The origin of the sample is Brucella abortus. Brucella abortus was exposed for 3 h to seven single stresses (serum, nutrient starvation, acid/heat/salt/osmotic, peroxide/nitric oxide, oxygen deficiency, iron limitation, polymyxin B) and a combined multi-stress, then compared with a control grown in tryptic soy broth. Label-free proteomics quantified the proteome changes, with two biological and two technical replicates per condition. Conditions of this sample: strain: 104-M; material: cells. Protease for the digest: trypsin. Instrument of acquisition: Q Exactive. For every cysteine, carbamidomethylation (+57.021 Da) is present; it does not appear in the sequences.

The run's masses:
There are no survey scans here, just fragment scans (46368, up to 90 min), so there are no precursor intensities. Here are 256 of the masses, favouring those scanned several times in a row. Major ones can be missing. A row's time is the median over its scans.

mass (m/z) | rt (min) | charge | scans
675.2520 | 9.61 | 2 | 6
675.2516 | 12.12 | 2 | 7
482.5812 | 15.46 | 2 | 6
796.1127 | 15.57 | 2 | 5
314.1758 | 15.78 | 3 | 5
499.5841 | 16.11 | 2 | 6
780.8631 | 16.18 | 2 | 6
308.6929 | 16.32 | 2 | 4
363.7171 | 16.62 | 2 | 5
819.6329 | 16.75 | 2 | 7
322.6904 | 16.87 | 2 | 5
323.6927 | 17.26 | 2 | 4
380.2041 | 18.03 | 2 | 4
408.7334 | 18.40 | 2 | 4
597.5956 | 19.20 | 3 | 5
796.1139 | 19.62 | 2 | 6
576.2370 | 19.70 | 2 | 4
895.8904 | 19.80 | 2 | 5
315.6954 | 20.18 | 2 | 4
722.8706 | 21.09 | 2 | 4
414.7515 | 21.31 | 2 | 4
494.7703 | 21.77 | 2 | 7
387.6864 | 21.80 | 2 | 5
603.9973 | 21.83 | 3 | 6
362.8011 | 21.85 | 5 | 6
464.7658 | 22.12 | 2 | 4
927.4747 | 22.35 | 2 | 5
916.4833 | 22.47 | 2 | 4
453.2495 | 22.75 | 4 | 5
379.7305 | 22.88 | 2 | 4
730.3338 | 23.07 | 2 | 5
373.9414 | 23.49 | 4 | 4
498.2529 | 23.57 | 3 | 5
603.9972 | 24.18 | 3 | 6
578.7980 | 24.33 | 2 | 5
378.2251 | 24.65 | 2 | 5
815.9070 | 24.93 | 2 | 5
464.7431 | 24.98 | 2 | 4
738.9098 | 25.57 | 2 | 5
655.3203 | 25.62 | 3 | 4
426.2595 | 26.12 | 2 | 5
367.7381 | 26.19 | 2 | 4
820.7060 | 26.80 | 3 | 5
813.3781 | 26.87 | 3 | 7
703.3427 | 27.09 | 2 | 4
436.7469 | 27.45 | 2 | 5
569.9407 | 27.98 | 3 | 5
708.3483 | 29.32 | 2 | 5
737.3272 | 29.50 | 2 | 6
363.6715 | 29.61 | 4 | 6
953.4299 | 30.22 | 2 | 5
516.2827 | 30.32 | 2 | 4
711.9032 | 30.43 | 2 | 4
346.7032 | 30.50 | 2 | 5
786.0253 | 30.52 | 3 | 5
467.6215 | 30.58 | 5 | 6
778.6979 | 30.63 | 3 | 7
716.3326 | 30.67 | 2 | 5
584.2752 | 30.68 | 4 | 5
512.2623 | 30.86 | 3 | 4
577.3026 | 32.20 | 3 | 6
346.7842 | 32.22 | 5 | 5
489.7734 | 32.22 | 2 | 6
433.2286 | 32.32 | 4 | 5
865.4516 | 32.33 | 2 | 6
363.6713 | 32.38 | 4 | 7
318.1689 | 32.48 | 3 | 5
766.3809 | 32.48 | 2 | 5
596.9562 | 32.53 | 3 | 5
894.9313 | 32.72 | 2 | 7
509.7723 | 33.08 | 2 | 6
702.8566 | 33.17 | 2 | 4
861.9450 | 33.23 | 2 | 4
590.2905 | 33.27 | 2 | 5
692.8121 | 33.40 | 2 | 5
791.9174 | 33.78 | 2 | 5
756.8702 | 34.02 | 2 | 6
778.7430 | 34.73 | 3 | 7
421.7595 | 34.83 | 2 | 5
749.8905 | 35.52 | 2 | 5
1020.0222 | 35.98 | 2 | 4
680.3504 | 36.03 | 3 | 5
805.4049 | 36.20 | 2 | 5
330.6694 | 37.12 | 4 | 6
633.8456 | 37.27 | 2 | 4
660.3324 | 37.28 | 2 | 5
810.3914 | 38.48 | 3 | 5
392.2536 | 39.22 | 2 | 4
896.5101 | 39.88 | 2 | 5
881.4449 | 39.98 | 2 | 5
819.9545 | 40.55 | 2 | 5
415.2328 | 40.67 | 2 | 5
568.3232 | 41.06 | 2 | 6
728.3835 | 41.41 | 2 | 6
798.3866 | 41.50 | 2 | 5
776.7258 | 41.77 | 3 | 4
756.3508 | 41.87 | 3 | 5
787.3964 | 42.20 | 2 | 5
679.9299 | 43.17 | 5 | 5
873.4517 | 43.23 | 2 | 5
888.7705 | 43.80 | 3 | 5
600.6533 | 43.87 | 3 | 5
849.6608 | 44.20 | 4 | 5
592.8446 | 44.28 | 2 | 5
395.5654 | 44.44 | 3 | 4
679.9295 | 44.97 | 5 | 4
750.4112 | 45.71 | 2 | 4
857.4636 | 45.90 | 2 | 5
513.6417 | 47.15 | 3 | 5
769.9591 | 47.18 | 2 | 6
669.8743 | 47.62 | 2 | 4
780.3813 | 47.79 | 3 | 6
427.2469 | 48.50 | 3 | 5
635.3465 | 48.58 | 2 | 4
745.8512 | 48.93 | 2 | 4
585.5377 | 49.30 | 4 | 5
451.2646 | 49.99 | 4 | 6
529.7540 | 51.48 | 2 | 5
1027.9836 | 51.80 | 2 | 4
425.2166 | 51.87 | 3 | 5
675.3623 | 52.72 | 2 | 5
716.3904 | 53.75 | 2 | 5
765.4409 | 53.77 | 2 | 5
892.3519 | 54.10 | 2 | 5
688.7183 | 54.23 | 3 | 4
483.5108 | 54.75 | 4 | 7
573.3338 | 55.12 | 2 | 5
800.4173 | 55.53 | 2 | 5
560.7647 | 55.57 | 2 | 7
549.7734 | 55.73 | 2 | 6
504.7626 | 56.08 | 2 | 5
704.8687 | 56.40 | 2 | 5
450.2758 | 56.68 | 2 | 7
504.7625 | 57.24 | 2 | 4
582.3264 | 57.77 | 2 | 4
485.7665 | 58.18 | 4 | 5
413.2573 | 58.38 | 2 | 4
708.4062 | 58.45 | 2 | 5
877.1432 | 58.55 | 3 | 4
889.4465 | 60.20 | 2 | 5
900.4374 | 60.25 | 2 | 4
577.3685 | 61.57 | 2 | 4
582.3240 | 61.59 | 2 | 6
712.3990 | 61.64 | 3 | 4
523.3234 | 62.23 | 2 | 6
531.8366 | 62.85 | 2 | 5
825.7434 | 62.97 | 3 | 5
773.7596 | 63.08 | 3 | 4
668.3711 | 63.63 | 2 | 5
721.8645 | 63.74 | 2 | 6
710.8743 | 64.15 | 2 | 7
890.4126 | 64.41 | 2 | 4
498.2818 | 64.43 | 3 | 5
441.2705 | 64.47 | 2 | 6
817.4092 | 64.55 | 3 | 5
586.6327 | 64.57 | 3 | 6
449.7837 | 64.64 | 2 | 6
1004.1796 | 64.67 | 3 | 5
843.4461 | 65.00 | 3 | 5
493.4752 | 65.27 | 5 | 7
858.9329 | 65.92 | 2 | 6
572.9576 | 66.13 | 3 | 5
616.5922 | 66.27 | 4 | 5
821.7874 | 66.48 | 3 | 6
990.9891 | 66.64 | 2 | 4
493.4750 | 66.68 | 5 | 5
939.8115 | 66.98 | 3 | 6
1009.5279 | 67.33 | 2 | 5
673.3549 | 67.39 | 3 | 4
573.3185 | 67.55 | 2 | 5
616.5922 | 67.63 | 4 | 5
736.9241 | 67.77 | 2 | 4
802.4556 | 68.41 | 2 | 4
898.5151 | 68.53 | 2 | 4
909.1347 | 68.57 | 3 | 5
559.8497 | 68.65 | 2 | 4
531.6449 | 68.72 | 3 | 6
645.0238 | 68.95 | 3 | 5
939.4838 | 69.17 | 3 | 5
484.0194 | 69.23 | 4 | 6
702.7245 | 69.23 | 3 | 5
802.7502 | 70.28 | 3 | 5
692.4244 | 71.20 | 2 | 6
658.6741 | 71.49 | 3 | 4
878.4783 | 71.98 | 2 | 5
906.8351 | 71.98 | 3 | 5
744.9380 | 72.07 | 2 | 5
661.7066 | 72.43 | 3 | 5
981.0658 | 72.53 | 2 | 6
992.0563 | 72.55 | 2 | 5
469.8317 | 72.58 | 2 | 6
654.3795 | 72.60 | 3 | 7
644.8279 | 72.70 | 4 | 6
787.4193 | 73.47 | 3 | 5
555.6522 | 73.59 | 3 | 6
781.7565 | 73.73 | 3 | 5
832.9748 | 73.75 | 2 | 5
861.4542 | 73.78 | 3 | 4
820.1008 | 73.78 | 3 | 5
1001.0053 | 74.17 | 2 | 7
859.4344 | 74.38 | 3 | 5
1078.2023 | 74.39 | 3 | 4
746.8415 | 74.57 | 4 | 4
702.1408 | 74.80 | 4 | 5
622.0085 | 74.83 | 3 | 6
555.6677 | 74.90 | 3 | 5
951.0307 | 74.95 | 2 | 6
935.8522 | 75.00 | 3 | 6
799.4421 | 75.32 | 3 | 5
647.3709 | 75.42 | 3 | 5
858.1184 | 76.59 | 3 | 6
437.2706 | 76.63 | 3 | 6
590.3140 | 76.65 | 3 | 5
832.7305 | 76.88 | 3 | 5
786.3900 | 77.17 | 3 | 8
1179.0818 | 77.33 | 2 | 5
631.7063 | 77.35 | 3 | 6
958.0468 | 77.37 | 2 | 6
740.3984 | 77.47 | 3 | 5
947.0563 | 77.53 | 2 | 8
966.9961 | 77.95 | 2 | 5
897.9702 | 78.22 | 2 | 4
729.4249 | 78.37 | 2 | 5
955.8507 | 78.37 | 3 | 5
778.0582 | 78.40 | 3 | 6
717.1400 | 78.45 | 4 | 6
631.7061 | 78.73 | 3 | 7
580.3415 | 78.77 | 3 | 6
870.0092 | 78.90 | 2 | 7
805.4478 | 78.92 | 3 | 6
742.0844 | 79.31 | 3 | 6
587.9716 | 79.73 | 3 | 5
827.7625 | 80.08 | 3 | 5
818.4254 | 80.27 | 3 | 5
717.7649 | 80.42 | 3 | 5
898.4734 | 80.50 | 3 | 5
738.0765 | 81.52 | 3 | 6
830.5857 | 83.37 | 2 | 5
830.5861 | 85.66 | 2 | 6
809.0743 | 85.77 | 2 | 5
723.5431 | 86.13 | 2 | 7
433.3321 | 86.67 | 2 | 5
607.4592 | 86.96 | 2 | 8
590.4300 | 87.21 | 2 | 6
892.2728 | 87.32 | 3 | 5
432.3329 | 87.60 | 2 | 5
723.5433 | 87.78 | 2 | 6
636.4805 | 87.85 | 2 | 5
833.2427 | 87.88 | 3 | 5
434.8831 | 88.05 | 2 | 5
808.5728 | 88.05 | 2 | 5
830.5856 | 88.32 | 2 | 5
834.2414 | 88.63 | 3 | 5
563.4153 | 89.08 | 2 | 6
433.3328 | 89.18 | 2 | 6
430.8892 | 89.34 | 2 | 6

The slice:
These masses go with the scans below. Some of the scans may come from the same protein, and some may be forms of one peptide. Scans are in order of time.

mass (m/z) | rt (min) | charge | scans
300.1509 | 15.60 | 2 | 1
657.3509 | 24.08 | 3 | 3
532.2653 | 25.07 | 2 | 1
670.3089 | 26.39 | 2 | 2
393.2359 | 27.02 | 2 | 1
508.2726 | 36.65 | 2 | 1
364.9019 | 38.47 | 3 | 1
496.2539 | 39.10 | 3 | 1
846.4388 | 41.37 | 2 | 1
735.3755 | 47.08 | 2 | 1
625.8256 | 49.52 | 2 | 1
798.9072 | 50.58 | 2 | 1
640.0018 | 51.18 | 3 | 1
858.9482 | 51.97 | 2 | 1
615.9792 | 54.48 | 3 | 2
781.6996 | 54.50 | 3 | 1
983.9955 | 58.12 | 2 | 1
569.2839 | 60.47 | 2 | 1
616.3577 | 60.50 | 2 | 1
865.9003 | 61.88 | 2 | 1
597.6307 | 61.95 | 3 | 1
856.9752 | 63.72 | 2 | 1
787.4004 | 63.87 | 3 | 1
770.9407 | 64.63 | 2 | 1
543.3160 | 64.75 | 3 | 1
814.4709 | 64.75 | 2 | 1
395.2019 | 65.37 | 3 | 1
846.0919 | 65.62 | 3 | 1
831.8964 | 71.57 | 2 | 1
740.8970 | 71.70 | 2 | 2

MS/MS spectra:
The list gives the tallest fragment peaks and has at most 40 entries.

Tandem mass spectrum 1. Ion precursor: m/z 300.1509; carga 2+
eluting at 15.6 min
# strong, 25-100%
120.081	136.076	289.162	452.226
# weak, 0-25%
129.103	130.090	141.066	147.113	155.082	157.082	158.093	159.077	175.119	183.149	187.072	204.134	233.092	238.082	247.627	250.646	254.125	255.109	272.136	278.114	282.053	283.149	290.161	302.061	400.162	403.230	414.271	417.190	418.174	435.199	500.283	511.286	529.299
Assignment: unknown

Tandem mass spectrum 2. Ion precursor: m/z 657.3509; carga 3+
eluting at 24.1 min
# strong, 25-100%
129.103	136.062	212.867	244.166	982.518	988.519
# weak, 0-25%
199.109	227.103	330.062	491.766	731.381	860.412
Assignment: KFSRPDEKPEVEAAAAPK (35%)
Fragment assignments: 129.10: y1-H2O, 199.11: int PE-CO, 227.10: int PE, 244.17: y2, 491.77: y10^2+, 731.38: b6, 860.41: b7, 982.52: y10, 988.52: b8

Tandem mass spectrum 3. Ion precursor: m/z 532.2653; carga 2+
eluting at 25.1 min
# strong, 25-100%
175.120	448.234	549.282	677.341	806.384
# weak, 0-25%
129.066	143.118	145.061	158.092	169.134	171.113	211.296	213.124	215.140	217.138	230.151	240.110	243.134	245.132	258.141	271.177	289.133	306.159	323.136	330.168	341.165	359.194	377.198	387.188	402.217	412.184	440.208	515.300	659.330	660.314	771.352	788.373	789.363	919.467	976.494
Assignment: SGIEQTAAMR (99%)
Protein: Acyl-CoA thioesterase 2 (tesB, Q57AZ8)
Fragment assignments: 143.12: int GI-CO, 145.06: b2, 158.09: y1-NH3, 171.11: int GI, 175.12: y1, 215.14: int IE-CO, 230.15: a3, 243.13: int IE, 289.13: y2-NH3, 306.16: y2, 330.17: y6-H2O^2+, 359.19: a4, 377.20: y3, 387.19: b4, 448.23: y4, 549.28: y5, 659.33: y6-H2O, 660.31: y6-NH3, 677.34: y6, 788.37: y7-H2O, 789.36: y7-NH3, 806.38: y7, 919.47: y8, 976.49: y9

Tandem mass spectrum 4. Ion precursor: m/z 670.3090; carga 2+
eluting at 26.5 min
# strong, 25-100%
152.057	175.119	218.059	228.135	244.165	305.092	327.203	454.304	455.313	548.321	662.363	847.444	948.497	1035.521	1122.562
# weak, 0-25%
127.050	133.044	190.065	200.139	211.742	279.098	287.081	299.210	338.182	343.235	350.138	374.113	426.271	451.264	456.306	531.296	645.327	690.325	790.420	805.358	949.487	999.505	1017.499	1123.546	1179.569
Assignment: no reliable match

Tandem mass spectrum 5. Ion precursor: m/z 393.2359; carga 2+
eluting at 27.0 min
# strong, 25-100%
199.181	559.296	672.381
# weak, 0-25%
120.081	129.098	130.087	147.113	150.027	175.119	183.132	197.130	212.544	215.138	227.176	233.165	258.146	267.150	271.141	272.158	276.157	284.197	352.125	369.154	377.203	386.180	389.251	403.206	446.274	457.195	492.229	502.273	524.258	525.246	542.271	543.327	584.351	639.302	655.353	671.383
Assignment: LLGVNNR (99%)
Protein: Indole-3-glycerol phosphate synthase (trpC, Q57CZ8)
Fragment assignments: 175.12: y1, 199.18: a2, 227.18: b2, 271.14: int GVN, 284.20: b3, 386.18: y3-NH3, 403.21: y3, 502.27: y4, 542.27: y5-NH3, 559.30: y5, 655.35: y6-NH3, 672.38: y6

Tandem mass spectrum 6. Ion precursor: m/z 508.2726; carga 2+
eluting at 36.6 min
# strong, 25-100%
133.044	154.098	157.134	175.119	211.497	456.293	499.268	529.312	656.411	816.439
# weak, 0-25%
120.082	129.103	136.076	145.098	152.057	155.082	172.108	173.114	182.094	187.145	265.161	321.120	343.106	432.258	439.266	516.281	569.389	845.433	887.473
Assignment: QACSLPALR (99%)
Protein: Indole-3-glycerol phosphate synthase (trpC, Q57CZ8)
Fragment assignments: 133.04: imm. C(cam), 172.11: a2, 175.12: y1, 182.09: b2-H2O, 343.11: b3-NH3, 439.27: y4-NH3, 456.29: y4, 499.27: prec-H2O^2+, 656.41: y6, 816.44: y7, 887.47: y8

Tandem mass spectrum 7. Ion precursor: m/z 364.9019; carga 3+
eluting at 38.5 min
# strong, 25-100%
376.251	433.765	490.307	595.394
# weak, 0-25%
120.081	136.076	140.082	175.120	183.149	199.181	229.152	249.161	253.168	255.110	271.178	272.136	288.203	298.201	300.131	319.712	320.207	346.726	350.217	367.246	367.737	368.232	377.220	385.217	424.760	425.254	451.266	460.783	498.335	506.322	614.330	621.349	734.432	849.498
Assignment: unknown

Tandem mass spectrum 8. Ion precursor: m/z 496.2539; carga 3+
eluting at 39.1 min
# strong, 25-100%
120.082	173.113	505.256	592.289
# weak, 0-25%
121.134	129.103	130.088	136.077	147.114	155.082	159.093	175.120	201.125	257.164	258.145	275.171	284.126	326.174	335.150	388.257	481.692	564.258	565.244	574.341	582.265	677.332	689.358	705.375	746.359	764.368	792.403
Assignment: QHSGTALSLSGICR (99%)
Protein: Iron compound ABC transporter, ATP-binding protein, hypothetical (BruAb2_0529, Q578I7)
Fragment assignments: 175.12: y1, 201.13: int LS, 258.15: int LSG, 335.15: y2, 505.26: y4, 564.26: b6-H2O, 565.24: b6-NH3, 582.27: b6, 592.29: y5, 677.33: b7-H2O, 705.38: y6, 764.37: b8-H2O, 792.40: y7

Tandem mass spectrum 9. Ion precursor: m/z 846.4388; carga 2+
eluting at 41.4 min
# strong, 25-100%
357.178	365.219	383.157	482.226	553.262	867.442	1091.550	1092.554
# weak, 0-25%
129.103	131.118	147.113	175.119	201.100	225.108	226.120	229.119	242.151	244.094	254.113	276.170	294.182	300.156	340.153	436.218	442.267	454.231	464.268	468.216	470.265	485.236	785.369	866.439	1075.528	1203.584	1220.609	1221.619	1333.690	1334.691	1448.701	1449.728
Assignment: no reliable match

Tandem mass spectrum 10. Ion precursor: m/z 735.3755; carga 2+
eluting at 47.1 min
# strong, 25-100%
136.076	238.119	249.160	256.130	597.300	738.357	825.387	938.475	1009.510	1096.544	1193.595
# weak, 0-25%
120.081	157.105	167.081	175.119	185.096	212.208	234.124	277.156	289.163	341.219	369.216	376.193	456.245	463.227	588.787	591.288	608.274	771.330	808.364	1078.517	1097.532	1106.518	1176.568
Assignment: LYPSAISFQSSNR (99%)
Protein: (S)-2-haloacid dehalogenase (BruAb1_0587, Q57EG9)
Fragment assignments: 120.08: imm. F, 136.08: imm. Y, 175.12: y1, 238.12: int PSA-H2O, 249.16: a2, 256.13: int PSA, 277.16: b2, 289.16: y2, 369.22: int PSAI, 376.19: y3, 456.25: int PSAIS, 463.23: y4, 588.79: y11-NH3^2+, 591.29: y5, 597.30: y11^2+, 738.36: y6, 808.36: y7-NH3, 825.39: y7, 938.48: y8, 1009.51: y9, 1096.54: y10, 1176.57: y11-NH3, 1193.60: y11

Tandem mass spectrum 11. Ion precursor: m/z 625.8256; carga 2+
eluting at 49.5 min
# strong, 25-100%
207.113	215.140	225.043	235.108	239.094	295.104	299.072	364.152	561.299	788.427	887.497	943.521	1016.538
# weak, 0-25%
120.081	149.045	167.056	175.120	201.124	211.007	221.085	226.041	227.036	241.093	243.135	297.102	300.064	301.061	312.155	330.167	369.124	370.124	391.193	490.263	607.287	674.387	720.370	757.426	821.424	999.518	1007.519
Assignment: SFEVNLAVSER (99%)
Protein: Indole-3-glycerol phosphate synthase (trpC, Q57CZ8)
Fragment assignments: 120.08: imm. F, 175.12: y1, 207.11: a2, 235.11: b2, 364.15: b3, 391.19: y3, 490.26: y4, 561.30: y5, 674.39: y6, 788.43: y7, 887.50: y8, 999.52: y9-NH3, 1016.54: y9

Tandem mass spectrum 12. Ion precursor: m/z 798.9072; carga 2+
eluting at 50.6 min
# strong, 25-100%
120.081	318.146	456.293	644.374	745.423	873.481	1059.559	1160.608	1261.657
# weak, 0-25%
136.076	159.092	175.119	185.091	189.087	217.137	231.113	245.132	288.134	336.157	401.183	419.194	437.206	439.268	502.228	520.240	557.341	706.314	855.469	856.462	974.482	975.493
Assignment: TSFTTWQTSTPIAR (99%)
Protein: Leu/Ile/Val-binding protein homolog 6 (BruAb2_0578, Q578E0)
Fragment assignments: 120.08: imm. F, 159.09: imm. W, 175.12: y1, 189.09: b2, 288.13: int TW, 318.15: b3-H2O, 336.16: b3, 419.19: b4-H2O, 437.21: b4, 439.27: y4-NH3, 456.29: y4, 520.24: b5-H2O, 557.34: y5, 644.37: y6, 706.31: b6-H2O, 745.42: y7, 855.47: y8-H2O, 873.48: y8, 1059.56: y9, 1160.61: y10, 1261.66: y11

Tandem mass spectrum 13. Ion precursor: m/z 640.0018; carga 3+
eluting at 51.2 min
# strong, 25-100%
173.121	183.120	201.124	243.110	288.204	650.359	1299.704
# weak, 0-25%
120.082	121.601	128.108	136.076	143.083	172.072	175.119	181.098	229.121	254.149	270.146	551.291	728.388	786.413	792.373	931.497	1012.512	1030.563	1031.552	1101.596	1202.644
Assignment: none found

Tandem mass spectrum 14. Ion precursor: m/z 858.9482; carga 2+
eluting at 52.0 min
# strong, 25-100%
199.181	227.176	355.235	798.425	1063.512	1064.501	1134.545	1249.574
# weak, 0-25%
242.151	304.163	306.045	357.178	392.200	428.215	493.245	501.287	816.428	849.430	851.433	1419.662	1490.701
Assignment: IIAGIDAPDSGTLTMGGK (99%)
Protein: Iron compound ABC transporter, ATP-binding protein, hypothetical (BruAb2_0529, Q578I7)
Fragment assignments: 199.18: a2, 227.18: b2, 242.15: int IAG, 355.24: b4, 357.18: int AGID, 392.20: y4, 493.25: y5, 851.43: y9, 1063.51: y11, 1134.55: y12, 1249.57: y13, 1419.66: y15, 1490.70: y16

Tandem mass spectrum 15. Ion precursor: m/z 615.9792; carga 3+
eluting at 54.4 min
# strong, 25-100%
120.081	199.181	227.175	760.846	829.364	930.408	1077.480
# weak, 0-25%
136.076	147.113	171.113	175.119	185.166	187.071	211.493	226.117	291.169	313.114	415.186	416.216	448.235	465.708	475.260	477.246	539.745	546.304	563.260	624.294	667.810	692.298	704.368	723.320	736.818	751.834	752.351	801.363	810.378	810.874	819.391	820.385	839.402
Assignment: LLVGESGIFTHEDCLR (99%)
Protein: Indole-3-glycerol phosphate synthase (trpC, Q57CZ8)
Fragment assignments: 120.08: imm. F, 171.11: int GI, 175.12: y1, 187.07: int GE, 199.18: a2, 227.18: b2, 415.19: y6^2+, 448.24: y3, 465.71: y7^2+, 563.26: y4, 624.29: y10^2+, 667.81: y11^2+, 692.30: y5, 723.32: y12-H2O^2+, 751.83: y13-H2O^2+, 760.85: y13^2+, 801.36: y14-H2O^2+, 810.38: y14^2+, 829.36: y6, 930.41: y7, 1077.48: y8

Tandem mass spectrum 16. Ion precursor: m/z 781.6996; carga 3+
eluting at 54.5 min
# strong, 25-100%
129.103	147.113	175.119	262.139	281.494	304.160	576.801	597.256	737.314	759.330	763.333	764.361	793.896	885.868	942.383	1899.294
Assignment: not identified

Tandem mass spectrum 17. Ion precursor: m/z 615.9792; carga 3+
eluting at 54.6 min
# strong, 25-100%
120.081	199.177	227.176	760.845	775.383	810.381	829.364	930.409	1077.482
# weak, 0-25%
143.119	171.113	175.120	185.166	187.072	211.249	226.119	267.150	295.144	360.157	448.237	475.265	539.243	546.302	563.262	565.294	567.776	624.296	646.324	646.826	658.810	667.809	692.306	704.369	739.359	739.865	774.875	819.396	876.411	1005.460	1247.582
Same precursor as scan 15 and at about the same time. The peaks in common include that scan's y5, y6, y7, y8, y10^2+, y11^2+, y13^2+ and y14^2+.
Assignment: LLVGESGIFTHEDCLR (99%)
Protein: Indole-3-glycerol phosphate synthase (trpC, Q57CZ8)
Fragment assignments: 120.08: imm. F, 143.12: int GI-CO, 171.11: int GI, 175.12: y1, 187.07: int GE, 227.18: b2, 448.24: y3, 539.24: y8^2+, 563.26: y4, 624.30: y10^2+, 658.81: y11-H2O^2+, 667.81: y11^2+, 692.31: y5, 760.85: y13^2+, 810.38: y14^2+, 829.36: y6, 930.41: y7, 1077.48: y8, 1247.58: y10

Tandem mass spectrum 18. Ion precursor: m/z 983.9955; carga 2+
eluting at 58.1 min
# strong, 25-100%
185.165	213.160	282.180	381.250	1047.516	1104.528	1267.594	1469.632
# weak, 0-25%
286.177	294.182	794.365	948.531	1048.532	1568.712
Assignment: VISVVSDYGPGVDAENAFK (90%)
Protein: Leu/Ile/Val-binding protein homolog 6 (BruAb2_0578, Q578E0)
Fragment assignments: 185.17: a2, 213.16: b2, 282.18: b3-H2O, 286.18: int SVV, 294.18: y2, 381.25: b4-H2O, 794.37: y7, 1047.52: y10, 1104.53: y11, 1267.59: y12, 1469.63: y14, 1568.71: y15

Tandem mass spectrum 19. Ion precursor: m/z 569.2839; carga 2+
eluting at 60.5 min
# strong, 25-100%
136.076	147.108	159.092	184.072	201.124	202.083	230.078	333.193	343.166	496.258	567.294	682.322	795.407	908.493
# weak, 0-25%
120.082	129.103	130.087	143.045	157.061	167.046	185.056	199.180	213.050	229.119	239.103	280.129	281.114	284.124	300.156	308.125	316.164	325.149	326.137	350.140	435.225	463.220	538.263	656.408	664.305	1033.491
Assignment: NDLLDAYWK (99%)
Protein: (S)-2-haloacid dehalogenase (BruAb1_0587, Q57EG9)
Fragment assignments: 129.10: y1-H2O, 130.09: y1-NH3, 136.08: imm. Y, 159.09: imm. W, 201.12: int DL-CO, 202.08: a2, 213.05: b2-NH3, 229.12: int DL, 230.08: b2, 300.16: int LDA, 316.16: y2-NH3, 325.15: b3-H2O, 326.14: b3-NH3, 333.19: y2, 343.17: b3, 463.22: int LDAY, 496.26: y3, 567.29: y4, 664.31: y5-H2O, 682.32: y5, 795.41: y6, 908.49: y7

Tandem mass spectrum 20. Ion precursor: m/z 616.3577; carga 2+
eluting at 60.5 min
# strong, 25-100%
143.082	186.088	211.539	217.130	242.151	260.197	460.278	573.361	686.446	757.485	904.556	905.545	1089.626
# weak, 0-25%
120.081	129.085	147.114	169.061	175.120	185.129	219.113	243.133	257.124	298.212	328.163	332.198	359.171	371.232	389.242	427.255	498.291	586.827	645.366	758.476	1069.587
Assignment: AAGQFALIAEIK (99%)
Protein: Indole-3-glycerol phosphate synthase (trpC, Q57CZ8)
Fragment assignments: 120.08: imm. F, 143.08: b2, 147.11: y1, 185.13: int AL, 186.09: int GQ, 219.11: int FA, 243.13: int EI, 257.12: int AGQ, 260.20: y2, 298.21: int ALI, 328.16: b4, 332.20: int FAL, 371.23: y3-H2O, 389.24: y3, 427.26: int LIAE, 460.28: y4, 573.36: y5, 686.45: y6, 757.49: y7, 904.56: y8, 1089.63: y10

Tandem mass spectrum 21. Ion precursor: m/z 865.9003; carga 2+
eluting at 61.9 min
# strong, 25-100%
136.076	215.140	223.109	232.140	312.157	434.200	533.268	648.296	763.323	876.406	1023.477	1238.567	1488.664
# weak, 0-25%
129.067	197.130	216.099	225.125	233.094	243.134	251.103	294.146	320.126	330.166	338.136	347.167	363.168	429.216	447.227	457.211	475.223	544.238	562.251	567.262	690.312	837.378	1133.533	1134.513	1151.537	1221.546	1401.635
Assignment: no peptide assigned

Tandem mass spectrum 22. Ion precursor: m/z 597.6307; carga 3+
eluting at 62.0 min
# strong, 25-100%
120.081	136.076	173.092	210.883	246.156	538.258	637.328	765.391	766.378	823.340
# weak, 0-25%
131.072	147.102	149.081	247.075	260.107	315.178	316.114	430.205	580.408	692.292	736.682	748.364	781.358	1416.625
Assignment: KDFLFDPYQVYEAR (90%)
Protein: Indole-3-glycerol phosphate synthase (trpC, Q57CZ8)
Fragment assignments: 120.08: imm. F, 136.08: imm. Y, 246.16: y2, 538.26: y4, 637.33: y5, 748.36: b6-H2O, 765.39: y6, 766.38: b6

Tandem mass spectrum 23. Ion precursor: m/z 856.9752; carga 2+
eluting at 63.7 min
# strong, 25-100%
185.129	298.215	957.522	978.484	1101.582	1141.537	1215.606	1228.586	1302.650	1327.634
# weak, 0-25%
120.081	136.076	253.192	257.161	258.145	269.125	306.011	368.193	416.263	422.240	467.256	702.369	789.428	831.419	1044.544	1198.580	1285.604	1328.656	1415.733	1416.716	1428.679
Assignment: LAILSNGSPAMLEAAVR (99%)
Protein: (S)-2-haloacid dehalogenase (BruAb1_0587, Q57EG9)
Fragment assignments: 185.13: b2, 257.16: y2-NH3, 298.22: b3, 416.26: y4, 789.43: y7, 957.52: y9, 1044.54: y10, 1101.58: y11, 1198.58: y12-NH3, 1215.61: y12, 1302.65: y13, 1415.73: y14

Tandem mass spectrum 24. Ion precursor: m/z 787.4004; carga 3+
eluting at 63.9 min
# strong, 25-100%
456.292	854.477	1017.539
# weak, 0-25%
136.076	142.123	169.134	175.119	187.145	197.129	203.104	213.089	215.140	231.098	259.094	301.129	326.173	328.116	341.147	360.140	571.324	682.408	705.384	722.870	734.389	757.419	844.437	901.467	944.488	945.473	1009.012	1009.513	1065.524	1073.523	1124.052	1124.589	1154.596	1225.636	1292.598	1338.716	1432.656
Assignment: LTEESLDYALAHYPSVDPALR (99%)
Protein: (S)-2-haloacid dehalogenase (BruAb1_0587, Q57EG9)
Fragment assignments: 136.08: imm. Y, 175.12: y1, 187.15: a2, 197.13: b2-H2O, 203.10: int TE-CO, 213.09: int DP, 215.14: b2, 231.10: int TE, 259.09: int EE, 301.13: int HY, 326.17: b3-H2O, 360.14: int TEE, 456.29: y4, 571.32: y5, 705.38: y13^2+, 757.42: y7, 844.44: y15^2+, 854.48: y8, 944.49: y17^2+, 1009.01: y18^2+, 1017.54: y9, 1073.52: y19^2+, 1124.05: y20^2+, 1154.60: y10, 1225.64: y11, 1338.72: y12

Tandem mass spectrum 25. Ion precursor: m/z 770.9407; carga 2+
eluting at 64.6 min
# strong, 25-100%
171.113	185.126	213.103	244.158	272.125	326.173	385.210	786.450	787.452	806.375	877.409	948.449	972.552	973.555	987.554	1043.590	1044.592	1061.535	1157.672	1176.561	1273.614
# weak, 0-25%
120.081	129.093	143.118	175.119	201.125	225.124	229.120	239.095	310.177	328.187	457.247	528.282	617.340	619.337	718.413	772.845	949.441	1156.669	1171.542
Assignment: DGVLIASVAQEGLIR (90%)
Protein: Acyl-CoA thioesterase 2 (tesB, Q57AZ8)
Fragment assignments: 175.12: y1, 272.13: b3, 385.21: b4, 786.45: y7, 972.55: y9, 1043.59: y10, 1156.67: y11
Likely interfering peptide: VAVPDIAAYDAFYK/2 at m/z 771.90, with 171.11: b2, 310.18: y2, 457.25: y3, 528.28: y4, 806.38: y6, 877.41: y7, 948.45: y8, 1061.54: y9, 1176.56: y10, 1273.61: y11

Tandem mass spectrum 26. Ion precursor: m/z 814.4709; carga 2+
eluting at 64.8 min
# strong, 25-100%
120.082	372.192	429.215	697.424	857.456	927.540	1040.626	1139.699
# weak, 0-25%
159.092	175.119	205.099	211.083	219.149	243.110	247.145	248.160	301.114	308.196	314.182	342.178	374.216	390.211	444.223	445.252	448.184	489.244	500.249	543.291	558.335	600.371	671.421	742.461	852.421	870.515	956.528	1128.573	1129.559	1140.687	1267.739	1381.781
Assignment: VFGGQVIGQALIAAQR (99%)
Protein: Acyl-CoA thioesterase 2 (tesB, Q57AZ8)
Fragment assignments: 120.08: imm. F, 175.12: y1, 205.10: int FG, 219.15: a2, 243.11: int GGQ, 247.15: b2, 342.18: int GGQV, 374.22: y3, 445.25: y4, 489.24: b5, 558.34: y5, 671.42: y6, 742.46: y7, 870.52: y8, 927.54: y9, 1040.63: y10, 1139.70: y11, 1267.74: y12, 1381.78: y14

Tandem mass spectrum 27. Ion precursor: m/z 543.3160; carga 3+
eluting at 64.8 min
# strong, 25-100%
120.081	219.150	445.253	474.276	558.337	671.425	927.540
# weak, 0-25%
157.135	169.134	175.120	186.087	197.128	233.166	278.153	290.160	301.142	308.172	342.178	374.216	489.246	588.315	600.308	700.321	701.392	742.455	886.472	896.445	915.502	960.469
The same neutral mass as scan 26, in a different charge state and at about the same time. Shared peaks include that scan's b5, y1, y3, y4, y5, y6, y7 and y9.
Assignment: VFGGQVIGQALIAAQR (99%)
Protein: Acyl-CoA thioesterase 2 (tesB, Q57AZ8)
Fragment assignments: 120.08: imm. F, 175.12: y1, 186.09: int GQ, 219.15: a2, 342.18: int GGQV, 374.22: y3, 445.25: y4, 489.25: b5, 558.34: y5, 588.32: b6, 671.43: y6, 701.39: b7, 742.46: y7, 886.47: b9, 927.54: y9

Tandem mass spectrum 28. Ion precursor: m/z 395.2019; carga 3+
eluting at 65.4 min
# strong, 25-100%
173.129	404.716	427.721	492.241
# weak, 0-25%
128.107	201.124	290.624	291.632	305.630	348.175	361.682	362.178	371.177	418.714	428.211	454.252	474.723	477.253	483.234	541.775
Assignment: unidentified

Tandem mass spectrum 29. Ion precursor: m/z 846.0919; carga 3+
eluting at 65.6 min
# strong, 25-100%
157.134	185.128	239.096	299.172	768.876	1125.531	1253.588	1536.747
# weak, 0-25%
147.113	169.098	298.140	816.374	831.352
Assignment: AIGNPAELSFPSVGAYDGMHVIYK (60%)
Protein: Leu/Ile/Val-binding protein homolog 6 (BruAb2_0578, Q578E0), if the peptide is right
Fragment assignments: 147.11: y1, 157.13: a2, 169.10: int PA, 185.13: b2, 298.14: int PAE, 768.88: y14^2+, 1125.53: y9, 1253.59: y11, 1536.75: y14

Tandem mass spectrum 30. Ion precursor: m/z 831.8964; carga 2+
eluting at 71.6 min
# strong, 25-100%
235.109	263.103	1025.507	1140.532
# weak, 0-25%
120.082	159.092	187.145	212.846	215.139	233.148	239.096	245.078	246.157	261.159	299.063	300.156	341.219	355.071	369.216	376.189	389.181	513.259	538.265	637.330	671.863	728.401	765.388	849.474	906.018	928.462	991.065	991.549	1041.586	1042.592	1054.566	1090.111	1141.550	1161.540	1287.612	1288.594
Compared with scan 22, the neutral mass is about 128.09 Da lighter. The peaks in common include that scan's y2, y4, y5 and y6.
Assignment: DFLFDPYQVYEAR (99%)
Protein: Indole-3-glycerol phosphate synthase (trpC, Q57CZ8)
Fragment assignments: 120.08: imm. F, 235.11: a2, 246.16: y2, 261.16: int FL, 263.10: b2, 376.19: b3, 389.18: int PYQ, 513.26: y8^2+, 538.27: y4, 637.33: y5, 765.39: y6, 928.46: y7, 1025.51: y8, 1140.53: y9, 1287.61: y10, 1288.59: b10

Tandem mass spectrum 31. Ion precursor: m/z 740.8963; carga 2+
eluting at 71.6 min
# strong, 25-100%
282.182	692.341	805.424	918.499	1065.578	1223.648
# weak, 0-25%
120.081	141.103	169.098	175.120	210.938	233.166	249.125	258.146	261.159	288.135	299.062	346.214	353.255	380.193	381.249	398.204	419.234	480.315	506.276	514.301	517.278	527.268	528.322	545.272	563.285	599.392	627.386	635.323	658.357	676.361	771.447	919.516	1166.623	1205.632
Assignment: SGIGTFLIGESLMR (99%)
Protein: Indole-3-glycerol phosphate synthase (trpC, Q57CZ8)
Fragment assignments: 120.08: imm. F, 175.12: y1, 233.17: int FL-CO, 249.13: int TF, 258.15: b3, 261.16: int FL, 398.20: b5-H2O, 506.28: y4, 545.27: b6-H2O, 563.29: b6, 635.32: y5, 658.36: b7-H2O, 676.36: b7, 692.34: y6, 771.45: b8-H2O, 805.42: y7, 918.50: y8, 1065.58: y9, 1166.62: y10, 1205.63: y11-H2O, 1223.65: y11

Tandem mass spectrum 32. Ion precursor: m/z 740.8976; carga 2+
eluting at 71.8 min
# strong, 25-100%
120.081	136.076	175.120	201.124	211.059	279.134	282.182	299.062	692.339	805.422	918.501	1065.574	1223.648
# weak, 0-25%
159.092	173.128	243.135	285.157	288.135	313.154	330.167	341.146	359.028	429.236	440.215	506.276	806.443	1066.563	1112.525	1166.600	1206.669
Same precursor as scan 31 and at about the same time. The peaks in common include scan 31's y1, y4, y6, y7, y8, y9 and y11.
Assignment: SGIGTFLIGESLMR (99%)
Protein: Indole-3-glycerol phosphate synthase (trpC, Q57CZ8)
Fragment assignments: 120.08: imm. F, 173.13: int SL-CO, 175.12: y1, 201.12: int SL, 330.17: int ESL, 506.28: y4, 692.34: y6, 805.42: y7, 918.50: y8, 1065.57: y9, 1223.65: y11

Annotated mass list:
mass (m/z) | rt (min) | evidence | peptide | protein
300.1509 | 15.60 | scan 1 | unknown | -
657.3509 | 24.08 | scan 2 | KFSRPDEKPEVEAAAAPK (only a guess) | -
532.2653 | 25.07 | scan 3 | SGIEQTAAMR | tesB
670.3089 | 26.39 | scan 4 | unknown | -
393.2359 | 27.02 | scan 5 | LLGVNNR | trpC
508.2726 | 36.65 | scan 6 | QACSLPALR | trpC
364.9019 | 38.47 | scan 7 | unknown | -
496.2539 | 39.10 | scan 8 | QHSGTALSLSGICR | Iron compound ABC transporter, ATP-binding protein, hypothetical (Q578I7)
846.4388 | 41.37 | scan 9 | unknown | -
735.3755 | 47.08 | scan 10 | LYPSAISFQSSNR | (S)-2-haloacid dehalogenase (Q57EG9)
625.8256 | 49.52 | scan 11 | SFEVNLAVSER | trpC
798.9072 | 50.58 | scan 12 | TSFTTWQTSTPIAR | BruAb2_0578
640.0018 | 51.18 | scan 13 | unknown | -
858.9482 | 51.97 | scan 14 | IIAGIDAPDSGTLTMGGK | Iron compound ABC transporter, ATP-binding protein, hypothetical (Q578I7)
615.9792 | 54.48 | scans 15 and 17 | LLVGESGIFTHEDCLR | trpC
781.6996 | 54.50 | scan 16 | unknown | -
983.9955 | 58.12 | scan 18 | VISVVSDYGPGVDAENAFK | BruAb2_0578
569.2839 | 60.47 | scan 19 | NDLLDAYWK | (S)-2-haloacid dehalogenase (Q57EG9)
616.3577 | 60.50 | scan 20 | AAGQFALIAEIK | trpC
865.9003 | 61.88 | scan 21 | unknown | -
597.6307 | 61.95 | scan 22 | KDFLFDPYQVYEAR | trpC
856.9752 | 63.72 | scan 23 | LAILSNGSPAMLEAAVR | (S)-2-haloacid dehalogenase (Q57EG9)
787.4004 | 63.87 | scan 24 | LTEESLDYALAHYPSVDPALR | (S)-2-haloacid dehalogenase (Q57EG9)
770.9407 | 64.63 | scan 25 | DGVLIASVAQEGLIR | tesB
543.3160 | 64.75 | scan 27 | VFGGQVIGQALIAAQR | tesB
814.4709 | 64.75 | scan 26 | VFGGQVIGQALIAAQR | tesB
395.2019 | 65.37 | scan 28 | unknown | -
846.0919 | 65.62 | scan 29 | AIGNPAELSFPSVGAYDGMHVIYK (uncertain) | BruAb2_0578, if the peptide is right
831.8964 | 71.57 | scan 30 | DFLFDPYQVYEAR | trpC
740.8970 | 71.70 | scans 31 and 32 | SGIGTFLIGESLMR | trpC

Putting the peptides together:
- Scans 3, 25, 26 and 27: 3 peptides of Acyl-CoA thioesterase 2 (tesB, Q57AZ8). These scans cover residues 7-16, 44-59 and 280-294 of its 300 residues.
- Scans 5, 6, 11, 15, 17, 20, 22, 30, 31 and 32: 8 peptides of Indole-3-glycerol phosphate synthase (trpC, Q57CZ8). These scans cover residues 51-62, 113-135, 188-194, 198-208, 218-233 and 237-250 of its 268 residues.
- Scans 8 and 14: 2 peptides of Iron compound ABC transporter, ATP-binding protein, hypothetical (BruAb2_0529, Q578I7). These scans cover residues 18-31 and 68-85 of its 367 residues.
- Scans 10, 19, 23 and 24: 4 peptides of (S)-2-haloacid dehalogenase (BruAb1_0587, Q57EG9). These scans cover residues 62-91, 112-128 and 164-176 of its 217 residues.
- Scans 12 and 18: 2 peptides of Leu/Ile/Val-binding protein homolog 6 (BruAb2_0578, Q578E0). These scans cover residues 137-150 and 160-178 of its 390 residues. Scan 29 may belong here too.